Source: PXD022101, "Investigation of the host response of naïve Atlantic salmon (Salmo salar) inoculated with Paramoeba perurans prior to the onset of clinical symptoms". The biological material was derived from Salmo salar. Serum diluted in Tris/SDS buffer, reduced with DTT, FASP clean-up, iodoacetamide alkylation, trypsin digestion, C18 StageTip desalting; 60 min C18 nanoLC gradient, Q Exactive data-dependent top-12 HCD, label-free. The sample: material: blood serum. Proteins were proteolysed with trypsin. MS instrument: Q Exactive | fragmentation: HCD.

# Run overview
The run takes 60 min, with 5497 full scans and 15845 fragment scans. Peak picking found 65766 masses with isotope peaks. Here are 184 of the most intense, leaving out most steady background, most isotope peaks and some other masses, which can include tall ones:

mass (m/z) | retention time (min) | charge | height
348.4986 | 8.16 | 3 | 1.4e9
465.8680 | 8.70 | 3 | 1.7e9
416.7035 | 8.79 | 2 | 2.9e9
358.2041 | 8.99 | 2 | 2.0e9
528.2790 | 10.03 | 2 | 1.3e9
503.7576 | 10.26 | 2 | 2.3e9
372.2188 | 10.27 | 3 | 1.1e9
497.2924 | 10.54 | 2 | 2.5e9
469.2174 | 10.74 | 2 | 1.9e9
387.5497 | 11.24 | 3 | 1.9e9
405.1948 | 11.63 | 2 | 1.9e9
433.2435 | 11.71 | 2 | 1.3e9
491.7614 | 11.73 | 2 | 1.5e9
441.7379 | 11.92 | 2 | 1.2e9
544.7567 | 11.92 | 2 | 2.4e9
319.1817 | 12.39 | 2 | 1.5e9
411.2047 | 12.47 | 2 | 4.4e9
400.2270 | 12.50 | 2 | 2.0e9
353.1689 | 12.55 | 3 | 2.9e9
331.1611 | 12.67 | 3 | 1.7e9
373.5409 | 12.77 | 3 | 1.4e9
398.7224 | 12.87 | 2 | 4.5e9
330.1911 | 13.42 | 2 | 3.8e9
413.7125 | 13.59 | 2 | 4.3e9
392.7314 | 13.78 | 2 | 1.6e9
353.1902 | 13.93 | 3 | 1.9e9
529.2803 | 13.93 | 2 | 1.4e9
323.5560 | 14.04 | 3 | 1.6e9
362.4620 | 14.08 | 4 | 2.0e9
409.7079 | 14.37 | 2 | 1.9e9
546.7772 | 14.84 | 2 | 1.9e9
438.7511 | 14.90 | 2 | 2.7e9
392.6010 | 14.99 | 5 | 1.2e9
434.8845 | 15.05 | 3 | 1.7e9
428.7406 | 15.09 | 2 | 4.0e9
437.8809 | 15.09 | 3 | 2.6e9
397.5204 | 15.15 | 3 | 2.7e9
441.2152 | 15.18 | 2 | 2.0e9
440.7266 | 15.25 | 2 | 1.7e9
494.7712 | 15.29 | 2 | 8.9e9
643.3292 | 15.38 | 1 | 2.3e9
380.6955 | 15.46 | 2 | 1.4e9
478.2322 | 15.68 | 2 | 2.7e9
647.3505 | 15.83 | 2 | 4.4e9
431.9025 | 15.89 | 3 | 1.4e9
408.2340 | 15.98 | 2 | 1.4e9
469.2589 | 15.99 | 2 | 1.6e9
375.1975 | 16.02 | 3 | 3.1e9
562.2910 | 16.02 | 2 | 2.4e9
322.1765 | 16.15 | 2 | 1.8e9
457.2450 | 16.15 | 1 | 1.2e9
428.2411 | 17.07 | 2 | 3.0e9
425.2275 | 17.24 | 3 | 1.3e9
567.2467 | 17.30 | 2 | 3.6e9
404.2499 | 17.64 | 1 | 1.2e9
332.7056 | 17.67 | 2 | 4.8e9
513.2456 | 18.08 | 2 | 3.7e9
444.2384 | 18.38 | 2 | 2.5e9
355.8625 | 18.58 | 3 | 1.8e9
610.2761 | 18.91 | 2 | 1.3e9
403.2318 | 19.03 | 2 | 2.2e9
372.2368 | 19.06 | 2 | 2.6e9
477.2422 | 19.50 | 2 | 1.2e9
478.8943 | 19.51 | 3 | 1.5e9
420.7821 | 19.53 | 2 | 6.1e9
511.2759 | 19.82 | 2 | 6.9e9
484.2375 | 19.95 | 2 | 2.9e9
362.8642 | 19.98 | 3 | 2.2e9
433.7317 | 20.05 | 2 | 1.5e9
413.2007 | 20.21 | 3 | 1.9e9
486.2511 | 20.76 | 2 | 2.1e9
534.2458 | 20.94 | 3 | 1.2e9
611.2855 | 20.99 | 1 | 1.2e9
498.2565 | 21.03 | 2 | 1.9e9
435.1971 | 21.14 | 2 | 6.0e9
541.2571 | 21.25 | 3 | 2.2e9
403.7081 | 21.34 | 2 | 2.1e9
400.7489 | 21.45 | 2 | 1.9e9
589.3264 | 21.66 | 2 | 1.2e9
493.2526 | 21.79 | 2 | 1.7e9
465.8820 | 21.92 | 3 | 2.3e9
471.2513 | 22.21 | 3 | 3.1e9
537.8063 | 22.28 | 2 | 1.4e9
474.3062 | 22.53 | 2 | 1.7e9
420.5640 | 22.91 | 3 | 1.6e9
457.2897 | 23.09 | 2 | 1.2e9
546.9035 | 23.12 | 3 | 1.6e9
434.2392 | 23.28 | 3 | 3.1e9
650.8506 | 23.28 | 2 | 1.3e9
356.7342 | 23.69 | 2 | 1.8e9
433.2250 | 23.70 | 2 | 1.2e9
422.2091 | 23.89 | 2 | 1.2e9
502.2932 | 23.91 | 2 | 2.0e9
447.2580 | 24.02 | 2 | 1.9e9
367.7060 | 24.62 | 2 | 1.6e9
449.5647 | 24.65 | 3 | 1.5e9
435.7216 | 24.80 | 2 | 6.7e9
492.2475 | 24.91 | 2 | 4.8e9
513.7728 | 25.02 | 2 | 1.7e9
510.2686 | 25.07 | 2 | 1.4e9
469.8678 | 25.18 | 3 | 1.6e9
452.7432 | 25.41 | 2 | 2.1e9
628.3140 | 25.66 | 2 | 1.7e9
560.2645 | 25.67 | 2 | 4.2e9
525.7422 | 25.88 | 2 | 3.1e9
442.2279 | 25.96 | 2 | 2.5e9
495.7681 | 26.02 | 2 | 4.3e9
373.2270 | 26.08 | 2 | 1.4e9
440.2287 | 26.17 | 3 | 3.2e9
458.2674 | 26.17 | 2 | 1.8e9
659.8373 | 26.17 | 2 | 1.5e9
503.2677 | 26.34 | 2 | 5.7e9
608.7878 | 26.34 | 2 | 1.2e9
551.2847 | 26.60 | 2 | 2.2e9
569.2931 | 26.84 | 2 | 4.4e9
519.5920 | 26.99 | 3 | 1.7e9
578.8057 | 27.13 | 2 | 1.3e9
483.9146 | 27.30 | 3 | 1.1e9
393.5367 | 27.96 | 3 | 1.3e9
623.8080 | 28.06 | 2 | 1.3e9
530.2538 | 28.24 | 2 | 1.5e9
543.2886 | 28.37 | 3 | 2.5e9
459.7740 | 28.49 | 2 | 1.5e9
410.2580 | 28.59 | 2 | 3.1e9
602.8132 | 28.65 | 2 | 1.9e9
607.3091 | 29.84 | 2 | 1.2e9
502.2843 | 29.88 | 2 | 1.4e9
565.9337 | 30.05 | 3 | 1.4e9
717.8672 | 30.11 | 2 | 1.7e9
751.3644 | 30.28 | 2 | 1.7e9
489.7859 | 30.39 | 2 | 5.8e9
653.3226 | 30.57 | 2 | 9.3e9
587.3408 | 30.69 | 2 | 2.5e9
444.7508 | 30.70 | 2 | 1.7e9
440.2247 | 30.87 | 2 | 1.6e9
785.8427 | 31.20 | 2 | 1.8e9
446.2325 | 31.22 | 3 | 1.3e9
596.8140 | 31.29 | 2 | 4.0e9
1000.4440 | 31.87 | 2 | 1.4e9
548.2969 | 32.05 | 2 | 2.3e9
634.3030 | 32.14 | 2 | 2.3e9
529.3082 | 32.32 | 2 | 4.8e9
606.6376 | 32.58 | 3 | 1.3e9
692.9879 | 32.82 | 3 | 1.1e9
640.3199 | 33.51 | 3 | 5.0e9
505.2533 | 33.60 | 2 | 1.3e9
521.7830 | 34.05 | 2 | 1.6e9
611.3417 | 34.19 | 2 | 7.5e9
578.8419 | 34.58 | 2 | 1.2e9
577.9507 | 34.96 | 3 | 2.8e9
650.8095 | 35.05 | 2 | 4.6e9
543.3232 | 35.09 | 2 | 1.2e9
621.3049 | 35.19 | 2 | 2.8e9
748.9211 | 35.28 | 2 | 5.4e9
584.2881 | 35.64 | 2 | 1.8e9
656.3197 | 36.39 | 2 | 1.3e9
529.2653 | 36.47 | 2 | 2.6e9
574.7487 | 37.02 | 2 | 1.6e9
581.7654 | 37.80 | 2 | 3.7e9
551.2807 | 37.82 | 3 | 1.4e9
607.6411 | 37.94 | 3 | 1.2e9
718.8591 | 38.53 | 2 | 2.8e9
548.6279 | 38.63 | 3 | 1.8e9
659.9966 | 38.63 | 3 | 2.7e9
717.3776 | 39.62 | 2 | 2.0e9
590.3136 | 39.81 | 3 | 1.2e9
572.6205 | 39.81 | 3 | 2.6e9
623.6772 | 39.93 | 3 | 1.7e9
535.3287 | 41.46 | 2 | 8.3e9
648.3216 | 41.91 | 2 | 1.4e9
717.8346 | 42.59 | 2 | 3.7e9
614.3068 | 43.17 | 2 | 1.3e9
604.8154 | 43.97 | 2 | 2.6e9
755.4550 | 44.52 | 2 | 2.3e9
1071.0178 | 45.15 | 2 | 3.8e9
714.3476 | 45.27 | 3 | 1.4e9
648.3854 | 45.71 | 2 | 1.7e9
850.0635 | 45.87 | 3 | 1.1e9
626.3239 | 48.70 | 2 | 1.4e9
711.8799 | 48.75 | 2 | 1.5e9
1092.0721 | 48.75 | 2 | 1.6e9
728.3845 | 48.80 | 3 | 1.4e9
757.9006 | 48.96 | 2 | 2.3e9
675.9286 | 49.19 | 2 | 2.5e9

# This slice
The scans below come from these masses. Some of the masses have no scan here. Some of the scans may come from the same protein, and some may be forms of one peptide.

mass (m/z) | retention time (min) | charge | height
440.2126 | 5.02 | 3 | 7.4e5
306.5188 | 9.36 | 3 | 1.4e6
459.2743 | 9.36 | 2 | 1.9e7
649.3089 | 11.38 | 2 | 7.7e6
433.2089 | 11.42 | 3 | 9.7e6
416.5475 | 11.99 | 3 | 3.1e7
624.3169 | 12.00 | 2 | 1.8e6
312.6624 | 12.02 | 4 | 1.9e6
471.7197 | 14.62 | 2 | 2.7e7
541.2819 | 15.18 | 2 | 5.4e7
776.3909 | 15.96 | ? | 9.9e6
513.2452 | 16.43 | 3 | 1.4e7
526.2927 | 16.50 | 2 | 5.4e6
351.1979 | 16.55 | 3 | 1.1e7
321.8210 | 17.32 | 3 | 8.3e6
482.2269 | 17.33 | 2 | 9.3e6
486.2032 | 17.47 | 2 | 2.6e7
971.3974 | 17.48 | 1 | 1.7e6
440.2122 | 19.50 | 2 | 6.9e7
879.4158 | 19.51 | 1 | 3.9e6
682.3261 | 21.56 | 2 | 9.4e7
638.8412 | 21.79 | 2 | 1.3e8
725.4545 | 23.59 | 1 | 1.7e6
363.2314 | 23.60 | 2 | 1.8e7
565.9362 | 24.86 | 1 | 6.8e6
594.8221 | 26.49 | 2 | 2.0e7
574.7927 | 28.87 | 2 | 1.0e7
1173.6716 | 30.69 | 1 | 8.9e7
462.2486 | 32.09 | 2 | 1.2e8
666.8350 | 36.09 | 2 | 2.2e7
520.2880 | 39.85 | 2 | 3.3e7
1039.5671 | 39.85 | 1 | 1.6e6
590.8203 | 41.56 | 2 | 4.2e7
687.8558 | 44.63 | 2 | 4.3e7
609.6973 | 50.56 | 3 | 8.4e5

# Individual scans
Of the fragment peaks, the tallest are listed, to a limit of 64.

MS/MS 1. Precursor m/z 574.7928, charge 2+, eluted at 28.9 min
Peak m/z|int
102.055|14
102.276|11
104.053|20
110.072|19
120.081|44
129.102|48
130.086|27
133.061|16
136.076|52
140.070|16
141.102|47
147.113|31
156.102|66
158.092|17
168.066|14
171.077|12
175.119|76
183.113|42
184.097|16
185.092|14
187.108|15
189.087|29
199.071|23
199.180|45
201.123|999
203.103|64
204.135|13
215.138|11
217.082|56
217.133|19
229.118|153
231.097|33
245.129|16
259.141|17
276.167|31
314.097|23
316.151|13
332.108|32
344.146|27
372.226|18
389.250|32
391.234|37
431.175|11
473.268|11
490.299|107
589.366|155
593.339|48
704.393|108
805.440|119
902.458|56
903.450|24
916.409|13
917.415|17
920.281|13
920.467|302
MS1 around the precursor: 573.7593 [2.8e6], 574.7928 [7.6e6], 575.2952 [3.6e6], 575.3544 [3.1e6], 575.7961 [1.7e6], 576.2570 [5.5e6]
Call: DIDTDVTLTR
Estimated probability: 99%
Marked peaks:
  158.092 y1-NH3
  175.119 y1
  189.087 internal DT-CO
  199.071 internal DT-H2O
  201.123 a2
  215.138 internal TL
  217.082 internal DT
  229.118 b2
  259.141 y2-NH3
  276.167 y2
  314.097 internal DTD-H2O
  316.151 a3
  332.108 internal DTD
  344.146 b3
  372.226 y3-NH3
  389.250 y3
  431.175 internal DTDV
  473.268 y4-NH3
  490.299 y4
  589.366 y5
  704.393 y6
  805.440 y7
  902.458 y8-H2O
  920.467 y8

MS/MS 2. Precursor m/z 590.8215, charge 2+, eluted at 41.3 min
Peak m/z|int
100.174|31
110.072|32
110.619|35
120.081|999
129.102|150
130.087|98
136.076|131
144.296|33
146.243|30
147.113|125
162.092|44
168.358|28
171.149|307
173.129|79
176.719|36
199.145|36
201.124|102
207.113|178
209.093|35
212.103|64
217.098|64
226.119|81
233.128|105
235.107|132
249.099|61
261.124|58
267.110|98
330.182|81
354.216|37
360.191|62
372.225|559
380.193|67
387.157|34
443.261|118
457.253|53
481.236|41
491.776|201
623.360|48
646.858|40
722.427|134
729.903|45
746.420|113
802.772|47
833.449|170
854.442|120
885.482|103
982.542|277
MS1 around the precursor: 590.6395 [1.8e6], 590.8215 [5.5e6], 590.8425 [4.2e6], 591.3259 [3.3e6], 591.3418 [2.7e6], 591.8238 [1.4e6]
Call: FSLSGVFAPGAK
Estimated probability: 99%
Marked peaks:
  120.081 F immonium
  129.102 y1-H2O
  130.087 y1-NH3
  147.113 y1
  201.124 y2-NH3
  207.113 a2
  217.098 b2-H2O
  226.119 internal APG
  235.107 b2
  330.182 b3-H2O
  354.216 y4-H2O
  372.225 y4
  443.261 y5
  746.420 y8
  833.449 y9

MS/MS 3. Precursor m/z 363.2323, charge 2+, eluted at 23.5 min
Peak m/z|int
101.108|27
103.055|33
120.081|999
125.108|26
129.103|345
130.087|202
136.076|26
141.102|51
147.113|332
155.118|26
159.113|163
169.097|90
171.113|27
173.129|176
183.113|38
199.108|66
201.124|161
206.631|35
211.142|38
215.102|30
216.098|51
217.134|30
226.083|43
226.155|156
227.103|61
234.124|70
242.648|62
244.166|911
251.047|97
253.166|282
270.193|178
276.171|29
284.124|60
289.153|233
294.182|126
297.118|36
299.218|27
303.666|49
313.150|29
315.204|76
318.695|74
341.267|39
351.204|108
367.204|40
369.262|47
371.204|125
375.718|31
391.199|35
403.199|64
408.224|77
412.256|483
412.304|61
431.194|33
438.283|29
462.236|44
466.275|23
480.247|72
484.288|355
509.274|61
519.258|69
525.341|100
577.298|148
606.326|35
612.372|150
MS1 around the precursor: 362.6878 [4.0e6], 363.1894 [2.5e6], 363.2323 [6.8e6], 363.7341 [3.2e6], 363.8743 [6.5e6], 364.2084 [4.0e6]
Call: LSIPAPK
Estimated probability: 99%
Marked peaks:
  101.108 K immonium
  129.103 y1-H2O
  130.087 y1-NH3
  147.113 y1
  173.129 a2
  183.113 b2-H2O
  201.124 b2
  206.631 y4^2
  226.155 y2-H2O
  244.166 y2
  315.204 y3
  412.256 y4
  525.341 y5
  612.372 y6

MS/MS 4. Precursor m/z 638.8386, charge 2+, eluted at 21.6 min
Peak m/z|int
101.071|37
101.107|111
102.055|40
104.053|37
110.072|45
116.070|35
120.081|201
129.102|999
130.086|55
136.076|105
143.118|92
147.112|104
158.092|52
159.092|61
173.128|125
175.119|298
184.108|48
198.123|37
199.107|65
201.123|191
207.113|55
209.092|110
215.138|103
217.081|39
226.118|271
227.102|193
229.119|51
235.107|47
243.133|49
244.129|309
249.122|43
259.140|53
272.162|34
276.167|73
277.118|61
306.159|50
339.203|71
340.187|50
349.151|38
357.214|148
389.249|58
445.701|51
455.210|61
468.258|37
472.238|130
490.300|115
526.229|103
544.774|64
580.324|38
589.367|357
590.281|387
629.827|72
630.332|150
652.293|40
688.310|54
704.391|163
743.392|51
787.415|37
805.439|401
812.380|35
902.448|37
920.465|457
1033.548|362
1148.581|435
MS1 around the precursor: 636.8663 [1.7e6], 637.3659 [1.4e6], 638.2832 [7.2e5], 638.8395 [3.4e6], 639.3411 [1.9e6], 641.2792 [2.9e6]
Against scan 1, this peptide measures about 128.09 Da heavier. Shared peaks include that scan's y1, y2, y3, y4, y5, y6, y7 and y8. Shifted by that mass: that scan's b2 to 357.214 (b3 here), b3 to 472.238 (b4 here).
Call: KDIDTDVTLTR
Estimated probability: 99%
Marked peaks:
  101.107 a1
  158.092 y1-NH3
  173.128 internal VT-CO
  175.119 y1
  201.123 internal VT
  215.138 internal TL
  217.081 internal DT
  226.118 b2-H2O
  227.102 b2-NH3
  229.119 internal DI
  244.129 b2
  259.140 y2-NH3
  276.167 y2
  339.203 b3-H2O
  340.187 b3-NH3
  357.214 b3
  389.249 y3
  455.210 b4-NH3
  472.238 b4
  490.300 y4
  589.367 y5
  629.827 p-H2O^2
  630.332 p-NH3^2
  688.310 b6
  704.391 y6
  805.439 y7
  902.448 y8-H2O
  920.465 y8
  1033.548 y9
  1148.581 y10

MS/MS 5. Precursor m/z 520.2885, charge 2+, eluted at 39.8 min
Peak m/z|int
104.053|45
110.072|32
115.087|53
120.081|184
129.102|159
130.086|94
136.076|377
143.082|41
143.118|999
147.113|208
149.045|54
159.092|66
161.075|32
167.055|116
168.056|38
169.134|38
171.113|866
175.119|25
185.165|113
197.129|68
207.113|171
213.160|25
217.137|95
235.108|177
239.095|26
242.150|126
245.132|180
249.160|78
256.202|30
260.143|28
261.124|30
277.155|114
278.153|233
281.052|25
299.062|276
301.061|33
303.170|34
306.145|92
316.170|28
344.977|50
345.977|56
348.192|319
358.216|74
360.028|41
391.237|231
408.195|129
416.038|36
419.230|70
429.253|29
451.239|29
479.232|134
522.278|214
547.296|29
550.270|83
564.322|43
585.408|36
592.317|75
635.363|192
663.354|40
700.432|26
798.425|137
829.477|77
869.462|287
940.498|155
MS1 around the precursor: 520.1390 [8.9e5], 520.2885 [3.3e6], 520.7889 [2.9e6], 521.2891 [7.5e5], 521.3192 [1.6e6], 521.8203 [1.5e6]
Call: VAAYLMLMK
Estimated probability: 99%
Marked peaks:
  104.053 M immonium
  115.087 internal AA-CO
  129.102 y1-H2O
  130.086 y1-NH3
  136.076 Y immonium
  143.082 internal AA
  143.118 a2
  147.113 y1
  171.113 b2
  207.113 internal AY-CO
  217.137 internal LM-CO
  235.108 internal AY
  242.150 b3
  245.132 internal LM
  249.160 internal YL-CO
  260.143 y2-H2O
  261.124 y2-NH3
  277.155 internal YL
  278.153 y2
  306.145 internal AAY
  348.192 internal AYL
  358.216 internal LML
  391.237 y3
  408.195 internal YLM
  419.230 internal AAYL
  479.232 internal AYLM
  522.278 y4
  635.363 y5
  798.425 y6
  869.462 y7
  940.498 y8

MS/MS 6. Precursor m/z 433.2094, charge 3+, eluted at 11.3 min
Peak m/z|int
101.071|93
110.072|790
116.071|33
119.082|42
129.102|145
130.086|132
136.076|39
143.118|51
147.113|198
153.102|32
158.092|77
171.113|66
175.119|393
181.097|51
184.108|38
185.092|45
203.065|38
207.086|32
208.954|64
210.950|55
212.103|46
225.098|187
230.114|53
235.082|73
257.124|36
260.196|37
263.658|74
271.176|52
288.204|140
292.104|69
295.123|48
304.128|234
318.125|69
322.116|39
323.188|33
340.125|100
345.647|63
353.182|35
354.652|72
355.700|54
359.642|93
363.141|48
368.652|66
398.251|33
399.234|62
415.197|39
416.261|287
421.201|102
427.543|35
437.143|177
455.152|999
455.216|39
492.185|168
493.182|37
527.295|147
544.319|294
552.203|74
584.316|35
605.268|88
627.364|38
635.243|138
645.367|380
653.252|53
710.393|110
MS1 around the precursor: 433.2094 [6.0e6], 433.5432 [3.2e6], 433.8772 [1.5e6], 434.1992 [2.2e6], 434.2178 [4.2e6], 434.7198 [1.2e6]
Call: HSDDPTTQQIR
Estimated probability: 99%
Marked peaks:
  101.071 Q immonium
  110.072 H immonium
  158.092 y1-NH3
  175.119 y1
  203.065 internal SD
  207.086 b2-H2O
  212.103 internal TQ-H2O
  225.098 b2
  230.114 internal TQ
  257.124 internal QQ
  271.176 y2-NH3
  288.204 y2
  318.125 b6-H2O^2
  322.116 b3-H2O
  323.188 y5^2
  340.125 b3
  368.652 b7-H2O^2
  398.251 y3-H2O
  399.234 y3-NH3
  416.261 y3
  437.143 b4-H2O
  455.152 b4
  527.295 y4-NH3
  544.319 y4
  552.203 b5
  635.243 b6-H2O
  645.367 y5
  653.252 b6

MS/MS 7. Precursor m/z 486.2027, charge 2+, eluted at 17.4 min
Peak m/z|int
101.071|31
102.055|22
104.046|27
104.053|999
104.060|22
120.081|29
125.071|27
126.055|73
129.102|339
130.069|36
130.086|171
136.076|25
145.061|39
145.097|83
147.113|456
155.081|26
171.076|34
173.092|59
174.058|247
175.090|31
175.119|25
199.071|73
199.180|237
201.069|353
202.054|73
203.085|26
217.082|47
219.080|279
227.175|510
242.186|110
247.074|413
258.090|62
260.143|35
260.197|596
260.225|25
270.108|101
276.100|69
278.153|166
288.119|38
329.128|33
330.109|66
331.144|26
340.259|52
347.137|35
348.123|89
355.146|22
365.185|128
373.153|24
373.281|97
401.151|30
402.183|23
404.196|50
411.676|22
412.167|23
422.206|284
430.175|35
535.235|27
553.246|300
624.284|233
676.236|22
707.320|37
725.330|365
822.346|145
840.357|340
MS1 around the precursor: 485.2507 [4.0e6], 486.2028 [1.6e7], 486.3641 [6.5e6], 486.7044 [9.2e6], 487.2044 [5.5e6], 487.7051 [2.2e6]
Call: MDTAMGSMK
Estimated probability: 99%
Marked peaks:
  104.053 M immonium
  129.102 y1-H2O
  130.086 y1-NH3
  145.061 internal GS
  145.097 internal TA-CO
  147.113 y1
  155.081 internal TA-H2O
  173.092 internal TA
  175.090 internal AM-CO
  199.071 internal DT-H2O
  203.085 internal AM
  217.082 internal DT
  219.080 a2
  247.074 b2
  258.090 internal MGS-H2O
  260.143 y2-H2O
  270.108 internal DTA-H2O
  276.100 internal MGS
  278.153 y2
  288.119 internal DTA
  330.109 b3-H2O
  347.137 internal AMGS
  348.123 b3
  365.185 y3
  401.151 b4-H2O
  404.196 y4-H2O
  411.676 y8-H2O^2
  412.167 y8-NH3^2
  422.206 y4
  535.235 y5-H2O
  553.246 y5
  624.284 y6
  676.236 b7-H2O
  707.320 y7-H2O
  725.330 y7
  822.346 y8-H2O
  840.357 y8

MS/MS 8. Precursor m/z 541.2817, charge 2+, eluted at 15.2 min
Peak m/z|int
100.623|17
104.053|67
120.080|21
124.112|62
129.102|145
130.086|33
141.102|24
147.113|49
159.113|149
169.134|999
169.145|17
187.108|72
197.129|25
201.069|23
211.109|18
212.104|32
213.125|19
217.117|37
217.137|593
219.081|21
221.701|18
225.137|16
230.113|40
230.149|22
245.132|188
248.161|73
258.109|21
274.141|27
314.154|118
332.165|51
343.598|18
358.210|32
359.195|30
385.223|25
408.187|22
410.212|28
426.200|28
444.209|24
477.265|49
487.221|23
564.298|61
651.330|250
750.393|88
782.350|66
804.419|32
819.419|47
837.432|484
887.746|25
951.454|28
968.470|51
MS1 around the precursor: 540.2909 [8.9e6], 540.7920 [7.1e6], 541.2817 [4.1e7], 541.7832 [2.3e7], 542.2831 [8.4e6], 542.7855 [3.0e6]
Call: LMSVSSTQTK
Estimated probability: 99%
Marked peaks:
  104.053 M immonium
  129.102 y1-H2O
  130.086 y1-NH3
  147.113 y1
  159.113 internal SV-CO
  187.108 internal SV
  201.069 internal MS-H2O
  212.104 internal TQ-H2O
  217.137 a2
  219.081 internal MS
  230.113 internal TQ
  230.149 y2-H2O
  245.132 b2
  248.161 y2
  274.141 y5-NH3^2
  314.154 b3-H2O
  332.165 b3
  358.210 y3-H2O
  359.195 y3-NH3
  410.212 y8-H2O^2
  477.265 y4
  564.298 y5
  651.330 y6
  750.393 y7
  819.419 y8-H2O
  837.432 y8
  951.454 y9-NH3
  968.470 y9

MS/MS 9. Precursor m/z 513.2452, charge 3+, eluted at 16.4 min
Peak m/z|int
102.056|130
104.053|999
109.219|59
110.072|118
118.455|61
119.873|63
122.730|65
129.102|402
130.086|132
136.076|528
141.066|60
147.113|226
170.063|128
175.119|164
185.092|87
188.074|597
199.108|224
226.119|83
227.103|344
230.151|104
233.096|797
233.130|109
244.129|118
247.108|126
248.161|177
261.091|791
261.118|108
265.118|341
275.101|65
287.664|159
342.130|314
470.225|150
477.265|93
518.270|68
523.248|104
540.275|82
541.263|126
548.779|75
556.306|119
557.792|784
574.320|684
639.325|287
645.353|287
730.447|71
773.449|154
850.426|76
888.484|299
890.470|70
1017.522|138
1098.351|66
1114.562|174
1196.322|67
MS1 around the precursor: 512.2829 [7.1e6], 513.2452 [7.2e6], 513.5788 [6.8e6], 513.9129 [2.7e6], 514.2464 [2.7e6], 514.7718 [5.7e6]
Call: MEYPEDKAPTQTK
Estimated probability: 99%
Marked peaks:
  102.056 E immonium
  104.053 M immonium
  129.102 y1-H2O
  130.086 y1-NH3
  136.076 Y immonium
  147.113 y1
  199.108 internal PT
  227.103 internal PE
  230.151 y2-H2O
  233.096 a2
  244.129 internal DK
  248.161 y2
  261.091 b2
  287.664 y5^2
  342.130 internal PED
  470.225 internal PEDK
  477.265 y4
  541.263 internal PEDKA
  548.779 y10-H2O^2
  556.306 y5-H2O
  557.792 y10^2
  574.320 y5
  639.325 y11^2
  645.353 y6
  773.449 y7
  888.484 y8
  1017.522 y9
  1114.562 y10

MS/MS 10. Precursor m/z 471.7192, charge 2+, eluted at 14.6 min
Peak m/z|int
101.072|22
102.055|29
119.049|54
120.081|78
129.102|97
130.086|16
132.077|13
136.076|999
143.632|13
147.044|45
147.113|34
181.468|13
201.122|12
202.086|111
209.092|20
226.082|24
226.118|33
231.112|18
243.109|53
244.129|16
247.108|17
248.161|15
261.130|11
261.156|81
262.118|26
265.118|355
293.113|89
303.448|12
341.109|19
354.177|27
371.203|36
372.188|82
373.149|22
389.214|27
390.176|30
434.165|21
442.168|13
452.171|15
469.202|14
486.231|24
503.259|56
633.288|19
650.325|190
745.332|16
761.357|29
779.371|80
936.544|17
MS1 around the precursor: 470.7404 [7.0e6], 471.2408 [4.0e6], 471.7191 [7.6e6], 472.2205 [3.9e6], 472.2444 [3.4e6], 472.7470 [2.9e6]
Call: YEFNQNK
Estimated probability: 99%
Marked peaks:
  101.072 Q immonium
  102.055 E immonium
  120.081 F immonium
  129.102 y1-H2O
  130.086 y1-NH3
  136.076 Y immonium
  147.113 y1
  243.109 internal NQ
  244.129 y2-NH3
  261.156 y2
  262.118 internal FN
  265.118 a2
  293.113 b2
  371.203 y3-H2O
  372.188 y3-NH3
  389.214 y3
  390.176 internal FNQ
  486.231 y4-NH3
  503.259 y4
  650.325 y5
  761.357 y6-H2O
  779.371 y6

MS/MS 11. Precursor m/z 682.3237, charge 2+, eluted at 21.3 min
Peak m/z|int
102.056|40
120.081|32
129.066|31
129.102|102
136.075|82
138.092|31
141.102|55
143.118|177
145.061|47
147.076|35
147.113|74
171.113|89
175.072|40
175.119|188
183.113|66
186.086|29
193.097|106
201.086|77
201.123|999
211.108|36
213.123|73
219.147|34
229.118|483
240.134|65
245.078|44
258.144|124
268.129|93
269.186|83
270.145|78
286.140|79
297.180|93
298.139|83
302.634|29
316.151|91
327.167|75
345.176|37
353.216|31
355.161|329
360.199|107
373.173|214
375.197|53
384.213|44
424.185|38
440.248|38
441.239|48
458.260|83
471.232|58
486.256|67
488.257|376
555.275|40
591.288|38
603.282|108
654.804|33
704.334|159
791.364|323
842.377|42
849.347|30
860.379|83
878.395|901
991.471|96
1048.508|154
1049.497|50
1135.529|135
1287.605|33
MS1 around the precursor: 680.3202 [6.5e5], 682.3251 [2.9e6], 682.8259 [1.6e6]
Call: DLSGLSSTDQGQR
Estimated probability: 99%
Marked peaks:
  143.118 internal GL-CO
  145.061 internal SG
  147.076 internal SS-CO
  171.113 internal GL
  175.072 internal SS
  175.119 y1
  186.086 internal QG
  201.123 a2
  211.108 b2-H2O
  229.118 b2
  240.134 internal LSG-H2O
  258.144 internal LSG
  298.139 b3-H2O
  316.151 b3
  345.176 a4
  355.161 b4-H2O
  360.199 y3
  373.173 b4
  458.260 a5
  471.232 y4-NH3
  486.256 b5
  488.257 y4
  555.275 b6-H2O
  603.282 y5
  704.334 y6
  791.364 y7
  860.379 y8-H2O
  878.395 y8
  991.471 y9
  1048.508 y10
  1135.529 y11

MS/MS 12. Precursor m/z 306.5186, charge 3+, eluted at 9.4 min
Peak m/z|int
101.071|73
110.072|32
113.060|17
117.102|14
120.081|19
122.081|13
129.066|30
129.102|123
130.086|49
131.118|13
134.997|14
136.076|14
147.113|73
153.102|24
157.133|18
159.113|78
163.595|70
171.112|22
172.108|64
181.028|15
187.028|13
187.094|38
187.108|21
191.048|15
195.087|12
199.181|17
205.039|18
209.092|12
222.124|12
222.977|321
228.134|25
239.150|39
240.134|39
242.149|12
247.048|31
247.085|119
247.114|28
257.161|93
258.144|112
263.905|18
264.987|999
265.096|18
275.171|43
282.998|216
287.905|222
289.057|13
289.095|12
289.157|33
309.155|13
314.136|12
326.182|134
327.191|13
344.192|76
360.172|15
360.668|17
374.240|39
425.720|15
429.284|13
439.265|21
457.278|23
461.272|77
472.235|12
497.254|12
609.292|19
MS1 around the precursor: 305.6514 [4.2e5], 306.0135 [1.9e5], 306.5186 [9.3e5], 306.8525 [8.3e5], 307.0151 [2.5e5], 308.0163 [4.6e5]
Call: KGASLSVQK
Estimated probability: 99%
Marked peaks:
  101.071 Q immonium
  120.081 b3-H2O^2
  129.102 y1-H2O
  130.086 y1-NH3
  147.113 y1
  163.595 b4-H2O^2
  239.150 b3-H2O
  240.134 b3-NH3
  257.161 b3
  258.144 y2-NH3
  275.171 y2
  326.182 b4-H2O
  344.192 b4
  374.240 y3
  429.284 a5
  439.265 b5-H2O
  457.278 b5
  461.272 y4

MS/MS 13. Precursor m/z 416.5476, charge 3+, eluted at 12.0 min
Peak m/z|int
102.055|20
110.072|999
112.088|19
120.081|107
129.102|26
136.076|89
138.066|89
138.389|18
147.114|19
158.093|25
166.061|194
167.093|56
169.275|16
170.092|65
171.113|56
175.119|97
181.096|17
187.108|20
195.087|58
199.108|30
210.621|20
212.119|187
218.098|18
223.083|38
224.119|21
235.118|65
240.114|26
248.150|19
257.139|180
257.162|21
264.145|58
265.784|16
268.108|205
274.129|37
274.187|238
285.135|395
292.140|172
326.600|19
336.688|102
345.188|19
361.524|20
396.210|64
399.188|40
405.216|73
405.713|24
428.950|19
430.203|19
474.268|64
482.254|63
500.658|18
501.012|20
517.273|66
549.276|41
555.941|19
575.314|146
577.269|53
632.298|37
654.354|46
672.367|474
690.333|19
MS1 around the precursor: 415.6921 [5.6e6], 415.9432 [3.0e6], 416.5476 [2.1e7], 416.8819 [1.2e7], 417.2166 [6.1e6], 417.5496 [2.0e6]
Call: FHPGHPTAEVR
Estimated probability: 99%
Marked peaks:
  102.055 E immonium
  110.072 H immonium
  112.088 R-NH3 immonium
  120.081 F immonium
  158.093 y1-NH3
  167.093 internal GH-CO
  171.113 internal PT-CO
  175.119 y1
  181.096 internal PT-H2O
  195.087 internal GH
  199.108 internal PT
  235.118 internal HP
  257.139 a2
  257.162 y2-NH3
  274.187 y2
  285.135 b2
  292.140 internal HPG
  336.688 y6^2
  396.210 y7-H2O^2
  399.188 internal PTAE
  405.216 y7^2
  474.268 y4
  482.254 y9^2
  575.314 y5
  654.354 y6-H2O
  672.367 y6

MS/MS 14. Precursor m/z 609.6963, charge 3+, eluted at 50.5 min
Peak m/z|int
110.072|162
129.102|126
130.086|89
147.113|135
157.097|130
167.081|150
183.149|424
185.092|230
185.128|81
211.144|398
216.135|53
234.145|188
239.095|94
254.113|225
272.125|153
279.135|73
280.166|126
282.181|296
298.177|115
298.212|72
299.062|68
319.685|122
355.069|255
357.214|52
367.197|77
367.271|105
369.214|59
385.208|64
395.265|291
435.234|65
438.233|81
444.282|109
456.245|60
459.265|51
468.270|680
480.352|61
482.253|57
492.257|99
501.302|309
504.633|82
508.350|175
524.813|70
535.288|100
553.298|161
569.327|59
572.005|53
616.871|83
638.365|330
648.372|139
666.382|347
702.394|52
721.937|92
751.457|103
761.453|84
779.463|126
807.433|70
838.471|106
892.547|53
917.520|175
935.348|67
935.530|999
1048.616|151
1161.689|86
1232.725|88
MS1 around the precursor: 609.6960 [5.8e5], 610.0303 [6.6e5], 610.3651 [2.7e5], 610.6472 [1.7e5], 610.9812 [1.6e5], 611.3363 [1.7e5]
Call: LPSSPLALLPSLHGPLSK
Estimated probability: 98%
Marked peaks:
  110.072 H immonium
  129.102 y1-H2O
  130.086 y1-NH3
  147.113 y1
  157.097 internal PS-CO
  167.081 internal PS-H2O
  183.149 a2
  185.092 internal PS
  185.128 internal LA
  211.144 b2
  216.135 y2-H2O
  234.145 y2
  254.113 internal PSS-H2O
  272.125 internal PSS
  280.166 b3-H2O
  282.181 internal PLA
  298.177 b3
  298.212 internal LAL
  319.685 y6^2
  357.214 a4
  367.197 b4-H2O
  369.214 internal SPLA
  385.208 b4
  395.265 internal PLAL
  435.234 internal PSLH
  444.282 y4
  459.265 y9-H2O^2
  468.270 y9^2
  492.257 internal PSLHG
  501.302 y5
  508.350 internal PLALL
  524.813 y10^2
  553.298 internal PSSPLA
  572.005 y17^3
  616.871 y12^2
  638.365 y6
  648.372 b7-H2O
  666.382 b7
  721.937 y14^2
  751.457 y7
  761.453 b8-H2O
  779.463 b8
  838.471 y8
  892.547 b9
  917.520 y9-H2O
  935.530 y9
  1048.616 y10
  1161.689 y11
  1232.725 y12

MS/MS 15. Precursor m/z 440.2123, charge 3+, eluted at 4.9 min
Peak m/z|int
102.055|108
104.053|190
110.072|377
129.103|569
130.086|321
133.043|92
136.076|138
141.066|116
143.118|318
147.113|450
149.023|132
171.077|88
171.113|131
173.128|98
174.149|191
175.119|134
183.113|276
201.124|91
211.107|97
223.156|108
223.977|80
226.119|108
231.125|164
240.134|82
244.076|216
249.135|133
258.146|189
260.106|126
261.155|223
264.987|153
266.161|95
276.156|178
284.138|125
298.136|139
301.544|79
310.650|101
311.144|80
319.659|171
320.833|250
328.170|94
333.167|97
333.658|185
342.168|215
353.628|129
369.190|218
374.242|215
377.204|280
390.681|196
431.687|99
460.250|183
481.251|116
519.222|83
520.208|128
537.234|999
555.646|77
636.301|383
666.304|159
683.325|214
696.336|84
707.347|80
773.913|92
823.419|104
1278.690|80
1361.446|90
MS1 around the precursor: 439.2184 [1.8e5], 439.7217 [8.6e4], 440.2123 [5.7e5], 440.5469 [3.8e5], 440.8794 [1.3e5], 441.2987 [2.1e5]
Call: KHMTNAVC[Carbamidomethyl]TEK
Estimated probability: 99%
Marked peaks:
  102.055 E immonium
  104.053 M immonium
  110.072 H immonium
  129.103 y1-H2O
  130.086 y1-NH3
  133.043 C(cam) immonium
  143.118 internal AV-CO
  147.113 y1
  171.113 internal AV
  249.135 b2-NH3
  258.146 y2-H2O
  260.106 internal VC[Carbamidomethyl]
  266.161 b2
  276.156 y2
  298.136 b5-NH3^2
  333.167 b6-H2O^2
  333.658 b6-NH3^2
  342.168 b6^2
  377.204 y3
  519.222 y4-H2O
  520.208 y4-NH3
  537.234 y4
  636.301 y5
  666.304 b6-NH3
  683.325 b6
  707.347 y6

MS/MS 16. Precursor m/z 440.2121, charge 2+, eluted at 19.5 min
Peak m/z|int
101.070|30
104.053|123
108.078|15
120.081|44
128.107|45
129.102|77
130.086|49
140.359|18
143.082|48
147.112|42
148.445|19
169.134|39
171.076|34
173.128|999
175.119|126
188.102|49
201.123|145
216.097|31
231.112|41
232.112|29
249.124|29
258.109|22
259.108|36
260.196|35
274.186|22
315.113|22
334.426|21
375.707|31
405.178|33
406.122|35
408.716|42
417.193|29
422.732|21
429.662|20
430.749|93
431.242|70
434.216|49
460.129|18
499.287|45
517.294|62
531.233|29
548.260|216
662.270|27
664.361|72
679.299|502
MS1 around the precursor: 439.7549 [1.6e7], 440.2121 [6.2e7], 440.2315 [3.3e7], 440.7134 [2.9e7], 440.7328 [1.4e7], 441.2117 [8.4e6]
Call: SLMNC[Carbamidomethyl]VR
Estimated probability: 99%
Marked peaks:
  104.053 M immonium
  173.128 a2
  175.119 y1
  201.123 b2
  274.186 y2
  406.122 internal MNC[Carbamidomethyl]
  417.193 y3-NH3
  434.216 y3
  531.233 y4-NH3
  548.260 y4
  662.270 y5-NH3
  679.299 y5

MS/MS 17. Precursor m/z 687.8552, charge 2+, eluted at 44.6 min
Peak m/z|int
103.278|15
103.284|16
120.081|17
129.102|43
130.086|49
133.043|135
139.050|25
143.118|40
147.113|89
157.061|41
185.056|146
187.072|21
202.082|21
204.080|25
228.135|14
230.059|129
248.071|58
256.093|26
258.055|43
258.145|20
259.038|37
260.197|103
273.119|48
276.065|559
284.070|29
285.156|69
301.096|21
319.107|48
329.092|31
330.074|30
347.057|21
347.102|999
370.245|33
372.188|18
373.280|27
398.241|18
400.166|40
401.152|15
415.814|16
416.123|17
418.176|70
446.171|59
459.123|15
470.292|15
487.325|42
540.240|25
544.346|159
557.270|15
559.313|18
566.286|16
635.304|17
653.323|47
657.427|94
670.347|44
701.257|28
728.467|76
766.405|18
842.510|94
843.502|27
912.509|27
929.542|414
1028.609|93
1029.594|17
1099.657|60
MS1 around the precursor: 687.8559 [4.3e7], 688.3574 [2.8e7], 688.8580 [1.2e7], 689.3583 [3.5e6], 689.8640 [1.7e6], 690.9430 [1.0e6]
Call: C[Carbamidomethyl]DAVSNALGNILK
Estimated probability: 99%
Marked peaks:
  129.102 y1-H2O
  130.086 y1-NH3
  133.043 a1
  147.113 y1
  187.072 internal DA
  202.082 internal SN
  228.135 internal NI
  248.071 a2
  258.055 b2-H2O
  258.145 internal AVS
  260.197 y2
  273.119 internal SNA
  276.065 b2
  285.156 internal LGN
  319.107 a3
  329.092 b3-H2O
  347.102 b3
  372.188 internal AVSN
  373.280 y3
  398.241 internal LGNI
  418.176 a4
  446.171 b4
  487.325 y4
  544.346 y5
  657.427 y6
  701.257 b7-NH3
  728.467 y7
  842.510 y8
  912.509 y9-NH3
  929.542 y9
  1028.609 y10
  1099.657 y11

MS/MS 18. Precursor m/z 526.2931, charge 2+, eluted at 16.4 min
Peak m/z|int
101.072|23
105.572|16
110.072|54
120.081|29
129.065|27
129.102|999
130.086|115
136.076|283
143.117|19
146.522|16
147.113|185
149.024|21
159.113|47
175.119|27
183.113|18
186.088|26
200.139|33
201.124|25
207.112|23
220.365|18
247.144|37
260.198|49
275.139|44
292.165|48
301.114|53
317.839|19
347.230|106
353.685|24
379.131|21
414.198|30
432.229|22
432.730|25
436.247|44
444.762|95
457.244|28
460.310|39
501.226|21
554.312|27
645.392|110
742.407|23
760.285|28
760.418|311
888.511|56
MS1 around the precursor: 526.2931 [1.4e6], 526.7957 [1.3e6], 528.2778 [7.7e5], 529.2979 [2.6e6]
Call: YKDGQLSLK
Estimated probability: 99%
Marked peaks:
  101.072 Q immonium
  129.102 y1-H2O
  130.086 y1-NH3
  136.076 Y immonium
  147.113 y1
  183.113 internal LS-H2O
  186.088 internal GQ
  201.124 internal LS
  260.198 y2
  275.139 b2-NH3
  292.165 b2
  301.114 internal DGQ
  347.230 y3
  414.198 internal DGQL
  436.247 y8-NH3^2
  444.762 y8^2
  460.310 y4
  645.392 y6
  742.407 y7-H2O
  760.418 y7
  888.511 y8

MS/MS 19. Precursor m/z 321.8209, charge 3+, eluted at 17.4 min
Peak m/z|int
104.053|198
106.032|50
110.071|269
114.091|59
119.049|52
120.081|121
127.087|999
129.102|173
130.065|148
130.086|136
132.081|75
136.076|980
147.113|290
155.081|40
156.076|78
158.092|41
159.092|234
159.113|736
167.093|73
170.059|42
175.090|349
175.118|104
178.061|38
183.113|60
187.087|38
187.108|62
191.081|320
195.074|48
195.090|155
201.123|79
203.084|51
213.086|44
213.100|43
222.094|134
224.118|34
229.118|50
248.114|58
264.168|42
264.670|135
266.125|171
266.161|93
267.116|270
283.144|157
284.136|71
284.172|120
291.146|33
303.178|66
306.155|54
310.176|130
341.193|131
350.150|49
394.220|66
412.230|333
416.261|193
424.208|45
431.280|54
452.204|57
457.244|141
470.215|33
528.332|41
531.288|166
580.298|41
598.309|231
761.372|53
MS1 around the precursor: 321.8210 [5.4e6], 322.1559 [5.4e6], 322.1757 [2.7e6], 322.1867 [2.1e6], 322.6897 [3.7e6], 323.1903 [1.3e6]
Call: AMYWAGHK
Estimated probability: 99%
Marked peaks:
  104.053 M immonium
  110.071 H immonium
  129.102 y1-H2O
  130.086 y1-NH3
  136.076 Y immonium
  147.113 y1
  159.092 W immonium
  175.090 a2
  203.084 b2
  266.125 internal AGH
  266.161 y2-H2O
  284.172 y2
  291.146 y5-NH3^2
  341.193 y3
  394.220 y4-H2O
  412.230 y4
  452.204 internal WAGH
  598.309 y5
  761.372 y6

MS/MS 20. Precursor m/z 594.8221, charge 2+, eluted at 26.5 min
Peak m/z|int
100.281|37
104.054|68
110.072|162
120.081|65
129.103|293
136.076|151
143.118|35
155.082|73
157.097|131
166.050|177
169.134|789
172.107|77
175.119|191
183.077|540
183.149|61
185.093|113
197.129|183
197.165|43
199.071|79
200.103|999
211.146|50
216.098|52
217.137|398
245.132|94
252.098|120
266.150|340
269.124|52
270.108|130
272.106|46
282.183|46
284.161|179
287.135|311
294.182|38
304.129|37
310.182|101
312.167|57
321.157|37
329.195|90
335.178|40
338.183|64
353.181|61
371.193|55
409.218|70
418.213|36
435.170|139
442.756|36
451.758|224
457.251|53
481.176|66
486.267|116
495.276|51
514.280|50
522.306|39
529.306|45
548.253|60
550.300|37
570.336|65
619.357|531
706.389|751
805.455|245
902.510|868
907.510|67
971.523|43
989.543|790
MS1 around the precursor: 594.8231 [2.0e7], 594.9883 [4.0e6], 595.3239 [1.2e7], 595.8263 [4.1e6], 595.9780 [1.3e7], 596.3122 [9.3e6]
Call: AQSPVSPLAYR
Estimated probability: 99%
Marked peaks:
  136.076 Y immonium
  157.097 internal SP-CO
  169.134 internal PV-CO
  172.107 a2
  175.119 y1
  183.077 b2-NH3
  183.149 internal PL-CO
  185.093 internal SP
  197.129 internal PV
  200.103 b2
  211.146 internal PL
  216.098 internal QS
  266.150 internal SPV-H2O
  269.124 b3-H2O
  270.108 b3-NH3
  282.183 internal PLA
  284.161 internal SPV
  287.135 b3
  310.182 y5^2
  321.157 y2-NH3
  338.183 y2
  371.193 internal SPVS
  409.218 y3
  442.756 y8-H2O^2
  451.758 y8^2
  486.267 y9-H2O^2
  495.276 y9^2
  522.306 y4
  550.300 y10-H2O^2
  619.357 y5
  706.389 y6
  805.455 y7
  902.510 y8
  971.523 y9-H2O
  989.543 y9

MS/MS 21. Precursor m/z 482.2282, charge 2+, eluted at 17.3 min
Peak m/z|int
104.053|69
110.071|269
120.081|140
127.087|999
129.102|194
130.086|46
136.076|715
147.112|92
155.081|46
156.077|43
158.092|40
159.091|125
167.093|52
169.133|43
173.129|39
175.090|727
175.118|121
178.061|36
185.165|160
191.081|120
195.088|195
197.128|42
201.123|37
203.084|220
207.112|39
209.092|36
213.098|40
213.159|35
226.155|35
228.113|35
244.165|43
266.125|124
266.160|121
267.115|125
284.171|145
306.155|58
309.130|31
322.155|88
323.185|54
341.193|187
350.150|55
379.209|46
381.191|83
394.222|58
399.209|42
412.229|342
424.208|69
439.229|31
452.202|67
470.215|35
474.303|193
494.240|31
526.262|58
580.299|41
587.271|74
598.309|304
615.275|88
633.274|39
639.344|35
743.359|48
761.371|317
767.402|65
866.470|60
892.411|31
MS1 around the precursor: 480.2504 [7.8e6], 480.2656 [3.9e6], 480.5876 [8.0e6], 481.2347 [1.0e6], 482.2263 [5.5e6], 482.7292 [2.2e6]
The same neutral mass as scan 19, in a different charge state and at about the same time. Shared peaks include that scan's b2, y1, y2, y3, y4, y5 and y6.
Call: AMYWAGHK
Estimated probability: 99%
Marked peaks:
  104.053 M immonium
  110.071 H immonium
  129.102 y1-H2O
  130.086 y1-NH3
  136.076 Y immonium
  147.112 y1
  159.091 W immonium
  167.093 internal GH-CO
  175.090 a2
  195.088 internal GH
  203.084 b2
  266.125 internal AGH
  266.160 y2-H2O
  284.171 y2
  322.155 internal YW-CO
  323.185 y3-H2O
  341.193 y3
  350.150 internal YW
  381.191 y6^2
  394.222 y4-H2O
  412.229 y4
  452.202 internal WAGH
  598.309 y5
  761.371 y6
  892.411 y7

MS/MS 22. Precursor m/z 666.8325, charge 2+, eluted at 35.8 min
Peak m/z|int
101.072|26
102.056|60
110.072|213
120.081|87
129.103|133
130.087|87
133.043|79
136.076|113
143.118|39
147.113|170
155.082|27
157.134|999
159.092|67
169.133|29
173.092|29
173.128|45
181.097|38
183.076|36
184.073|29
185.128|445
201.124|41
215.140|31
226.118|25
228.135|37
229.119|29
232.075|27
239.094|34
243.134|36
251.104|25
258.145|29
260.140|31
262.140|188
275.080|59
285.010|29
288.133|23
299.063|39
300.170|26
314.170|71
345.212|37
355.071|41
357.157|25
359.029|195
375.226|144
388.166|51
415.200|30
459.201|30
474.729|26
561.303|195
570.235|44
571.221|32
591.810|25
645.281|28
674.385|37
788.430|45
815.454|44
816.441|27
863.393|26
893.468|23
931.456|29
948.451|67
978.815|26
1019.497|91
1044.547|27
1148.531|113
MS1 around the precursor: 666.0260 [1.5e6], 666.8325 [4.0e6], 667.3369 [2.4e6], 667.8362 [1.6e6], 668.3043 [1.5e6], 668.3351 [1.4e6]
Call: AIEAC[Carbamidomethyl]NIWLDK
Estimated probability: 99%
Marked peaks:
  102.056 E immonium
  129.103 y1-H2O
  130.087 y1-NH3
  133.043 C(cam) immonium
  147.113 y1
  157.134 a2
  159.092 W immonium
  185.128 b2
  201.124 internal LD-CO
  215.140 internal IE-CO
  228.135 internal NI
  229.119 internal LD
  232.075 internal AC[Carbamidomethyl]
  243.134 internal IE
  262.140 y2
  275.080 internal C[Carbamidomethyl]N
  300.170 internal IW
  314.170 b3
  375.226 y3
  388.166 internal C[Carbamidomethyl]NI
  415.200 internal WLD
  459.201 internal AC[Carbamidomethyl]NI
  474.729 y7^2
  561.303 y4
  674.385 y5
  788.430 y6
  948.451 y7
  1019.497 y8
  1148.531 y9

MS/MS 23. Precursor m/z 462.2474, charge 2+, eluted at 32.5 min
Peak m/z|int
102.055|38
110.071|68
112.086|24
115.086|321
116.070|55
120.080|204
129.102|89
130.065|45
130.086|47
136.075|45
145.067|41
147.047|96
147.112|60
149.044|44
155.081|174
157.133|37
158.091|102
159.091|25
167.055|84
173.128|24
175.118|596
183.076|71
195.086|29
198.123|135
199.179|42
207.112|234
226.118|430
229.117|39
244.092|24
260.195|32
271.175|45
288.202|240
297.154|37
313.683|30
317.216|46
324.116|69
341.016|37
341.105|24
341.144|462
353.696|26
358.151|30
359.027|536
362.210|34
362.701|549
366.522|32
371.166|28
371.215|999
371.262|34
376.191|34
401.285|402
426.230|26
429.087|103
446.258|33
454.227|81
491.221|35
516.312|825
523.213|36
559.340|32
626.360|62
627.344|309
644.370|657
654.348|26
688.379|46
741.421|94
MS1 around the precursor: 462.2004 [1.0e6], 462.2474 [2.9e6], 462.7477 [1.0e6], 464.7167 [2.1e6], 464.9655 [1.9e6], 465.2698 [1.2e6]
Call: [Gln->pyro-Glu]-QAPQDLIR
Estimated probability: 90%
Marked peaks:
  112.086 R-NH3 immonium
  155.081 a2
  158.091 y1-NH3
  175.118 y1
  183.076 b2
  198.123 internal PQ-CO
  226.118 internal PQ
  229.117 internal DL
  244.092 internal QD
  271.175 y2-NH3
  288.202 y2
  297.154 internal APQ
  313.683 y5-H2O^2
  341.144 internal PQD
  362.210 y6-H2O^2
  362.701 y6-NH3^2
  371.215 y6^2
  401.285 y3
  454.227 internal PQDL
  516.312 y4
  523.213 b5
  626.360 y5-H2O
  627.344 y5-NH3
  644.370 y5
  741.421 y6

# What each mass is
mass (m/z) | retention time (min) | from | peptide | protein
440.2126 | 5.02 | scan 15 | KHMTNAVC[Carbamidomethyl]TEK | apoba
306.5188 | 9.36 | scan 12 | KGASLSVQK | apoba
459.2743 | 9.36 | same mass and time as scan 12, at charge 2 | KGASLSVQK | apoba
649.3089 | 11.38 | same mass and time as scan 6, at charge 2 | HSDDPTTQQIR | apoba
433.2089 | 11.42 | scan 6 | HSDDPTTQQIR | apoba
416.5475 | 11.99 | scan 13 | FHPGHPTAEVR | apoba
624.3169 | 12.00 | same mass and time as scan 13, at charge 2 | FHPGHPTAEVR | apoba
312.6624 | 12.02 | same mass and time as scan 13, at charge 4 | FHPGHPTAEVR | apoba
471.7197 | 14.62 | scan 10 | YEFNQNK | apoba
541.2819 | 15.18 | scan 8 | LMSVSSTQTK | apoba
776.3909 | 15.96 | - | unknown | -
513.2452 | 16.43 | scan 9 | MEYPEDKAPTQTK | apoba
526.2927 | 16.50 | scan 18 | YKDGQLSLK | apoba
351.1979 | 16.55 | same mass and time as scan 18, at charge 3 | YKDGQLSLK | apoba
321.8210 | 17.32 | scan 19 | AMYWAGHK | apoba
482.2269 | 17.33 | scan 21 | AMYWAGHK | apoba
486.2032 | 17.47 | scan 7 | MDTAMGSMK | apoba
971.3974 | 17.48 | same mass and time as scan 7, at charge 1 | MDTAMGSMK | apoba
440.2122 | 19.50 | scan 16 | SLMNC[Carbamidomethyl]VR | apoba
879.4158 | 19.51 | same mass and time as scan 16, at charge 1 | SLMNC[Carbamidomethyl]VR | apoba
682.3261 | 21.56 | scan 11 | DLSGLSSTDQGQR | apoba
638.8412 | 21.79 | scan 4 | KDIDTDVTLTR | apoba
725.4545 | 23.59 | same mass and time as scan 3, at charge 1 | LSIPAPK | apoba
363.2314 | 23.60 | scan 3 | LSIPAPK | apoba
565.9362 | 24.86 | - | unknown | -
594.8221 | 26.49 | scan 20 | AQSPVSPLAYR | apoba
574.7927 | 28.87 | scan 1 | DIDTDVTLTR | apoba
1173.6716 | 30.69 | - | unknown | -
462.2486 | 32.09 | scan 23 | [Gln->pyro-Glu]-QAPQDLIR | apoba
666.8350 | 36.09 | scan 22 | AIEAC[Carbamidomethyl]NIWLDK | apoba
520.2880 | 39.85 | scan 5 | VAAYLMLMK | apoba
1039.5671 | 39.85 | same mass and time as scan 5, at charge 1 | VAAYLMLMK | apoba
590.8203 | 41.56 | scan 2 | FSLSGVFAPGAK | apoba
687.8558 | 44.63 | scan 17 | C[Carbamidomethyl]DAVSNALGNILK | apoba
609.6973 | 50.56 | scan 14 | LPSSPLALLPSLHGPLSK | apoba

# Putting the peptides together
- Scans 1, 2, 3, 4, 5, 6, 7, 8, 9, 10, 11, 12, 13, 14, 15, 16, 17, 18, 19, 20, 21, 22 and 23: 22 peptides of Apolipoprotein B-100 (apoba, A0A1S3SQ44). These scans cover residues 185-195, 208-225, 242-252, 298-310, 319-331, 440-450, 497-512, 546-554, 589-599, 625-633, 694-701, 725-732, 829-840, 903-909, 921-930, 1207-1217, 1248-1254, 1354-1364 and 1524-1545 of its 4369 residues.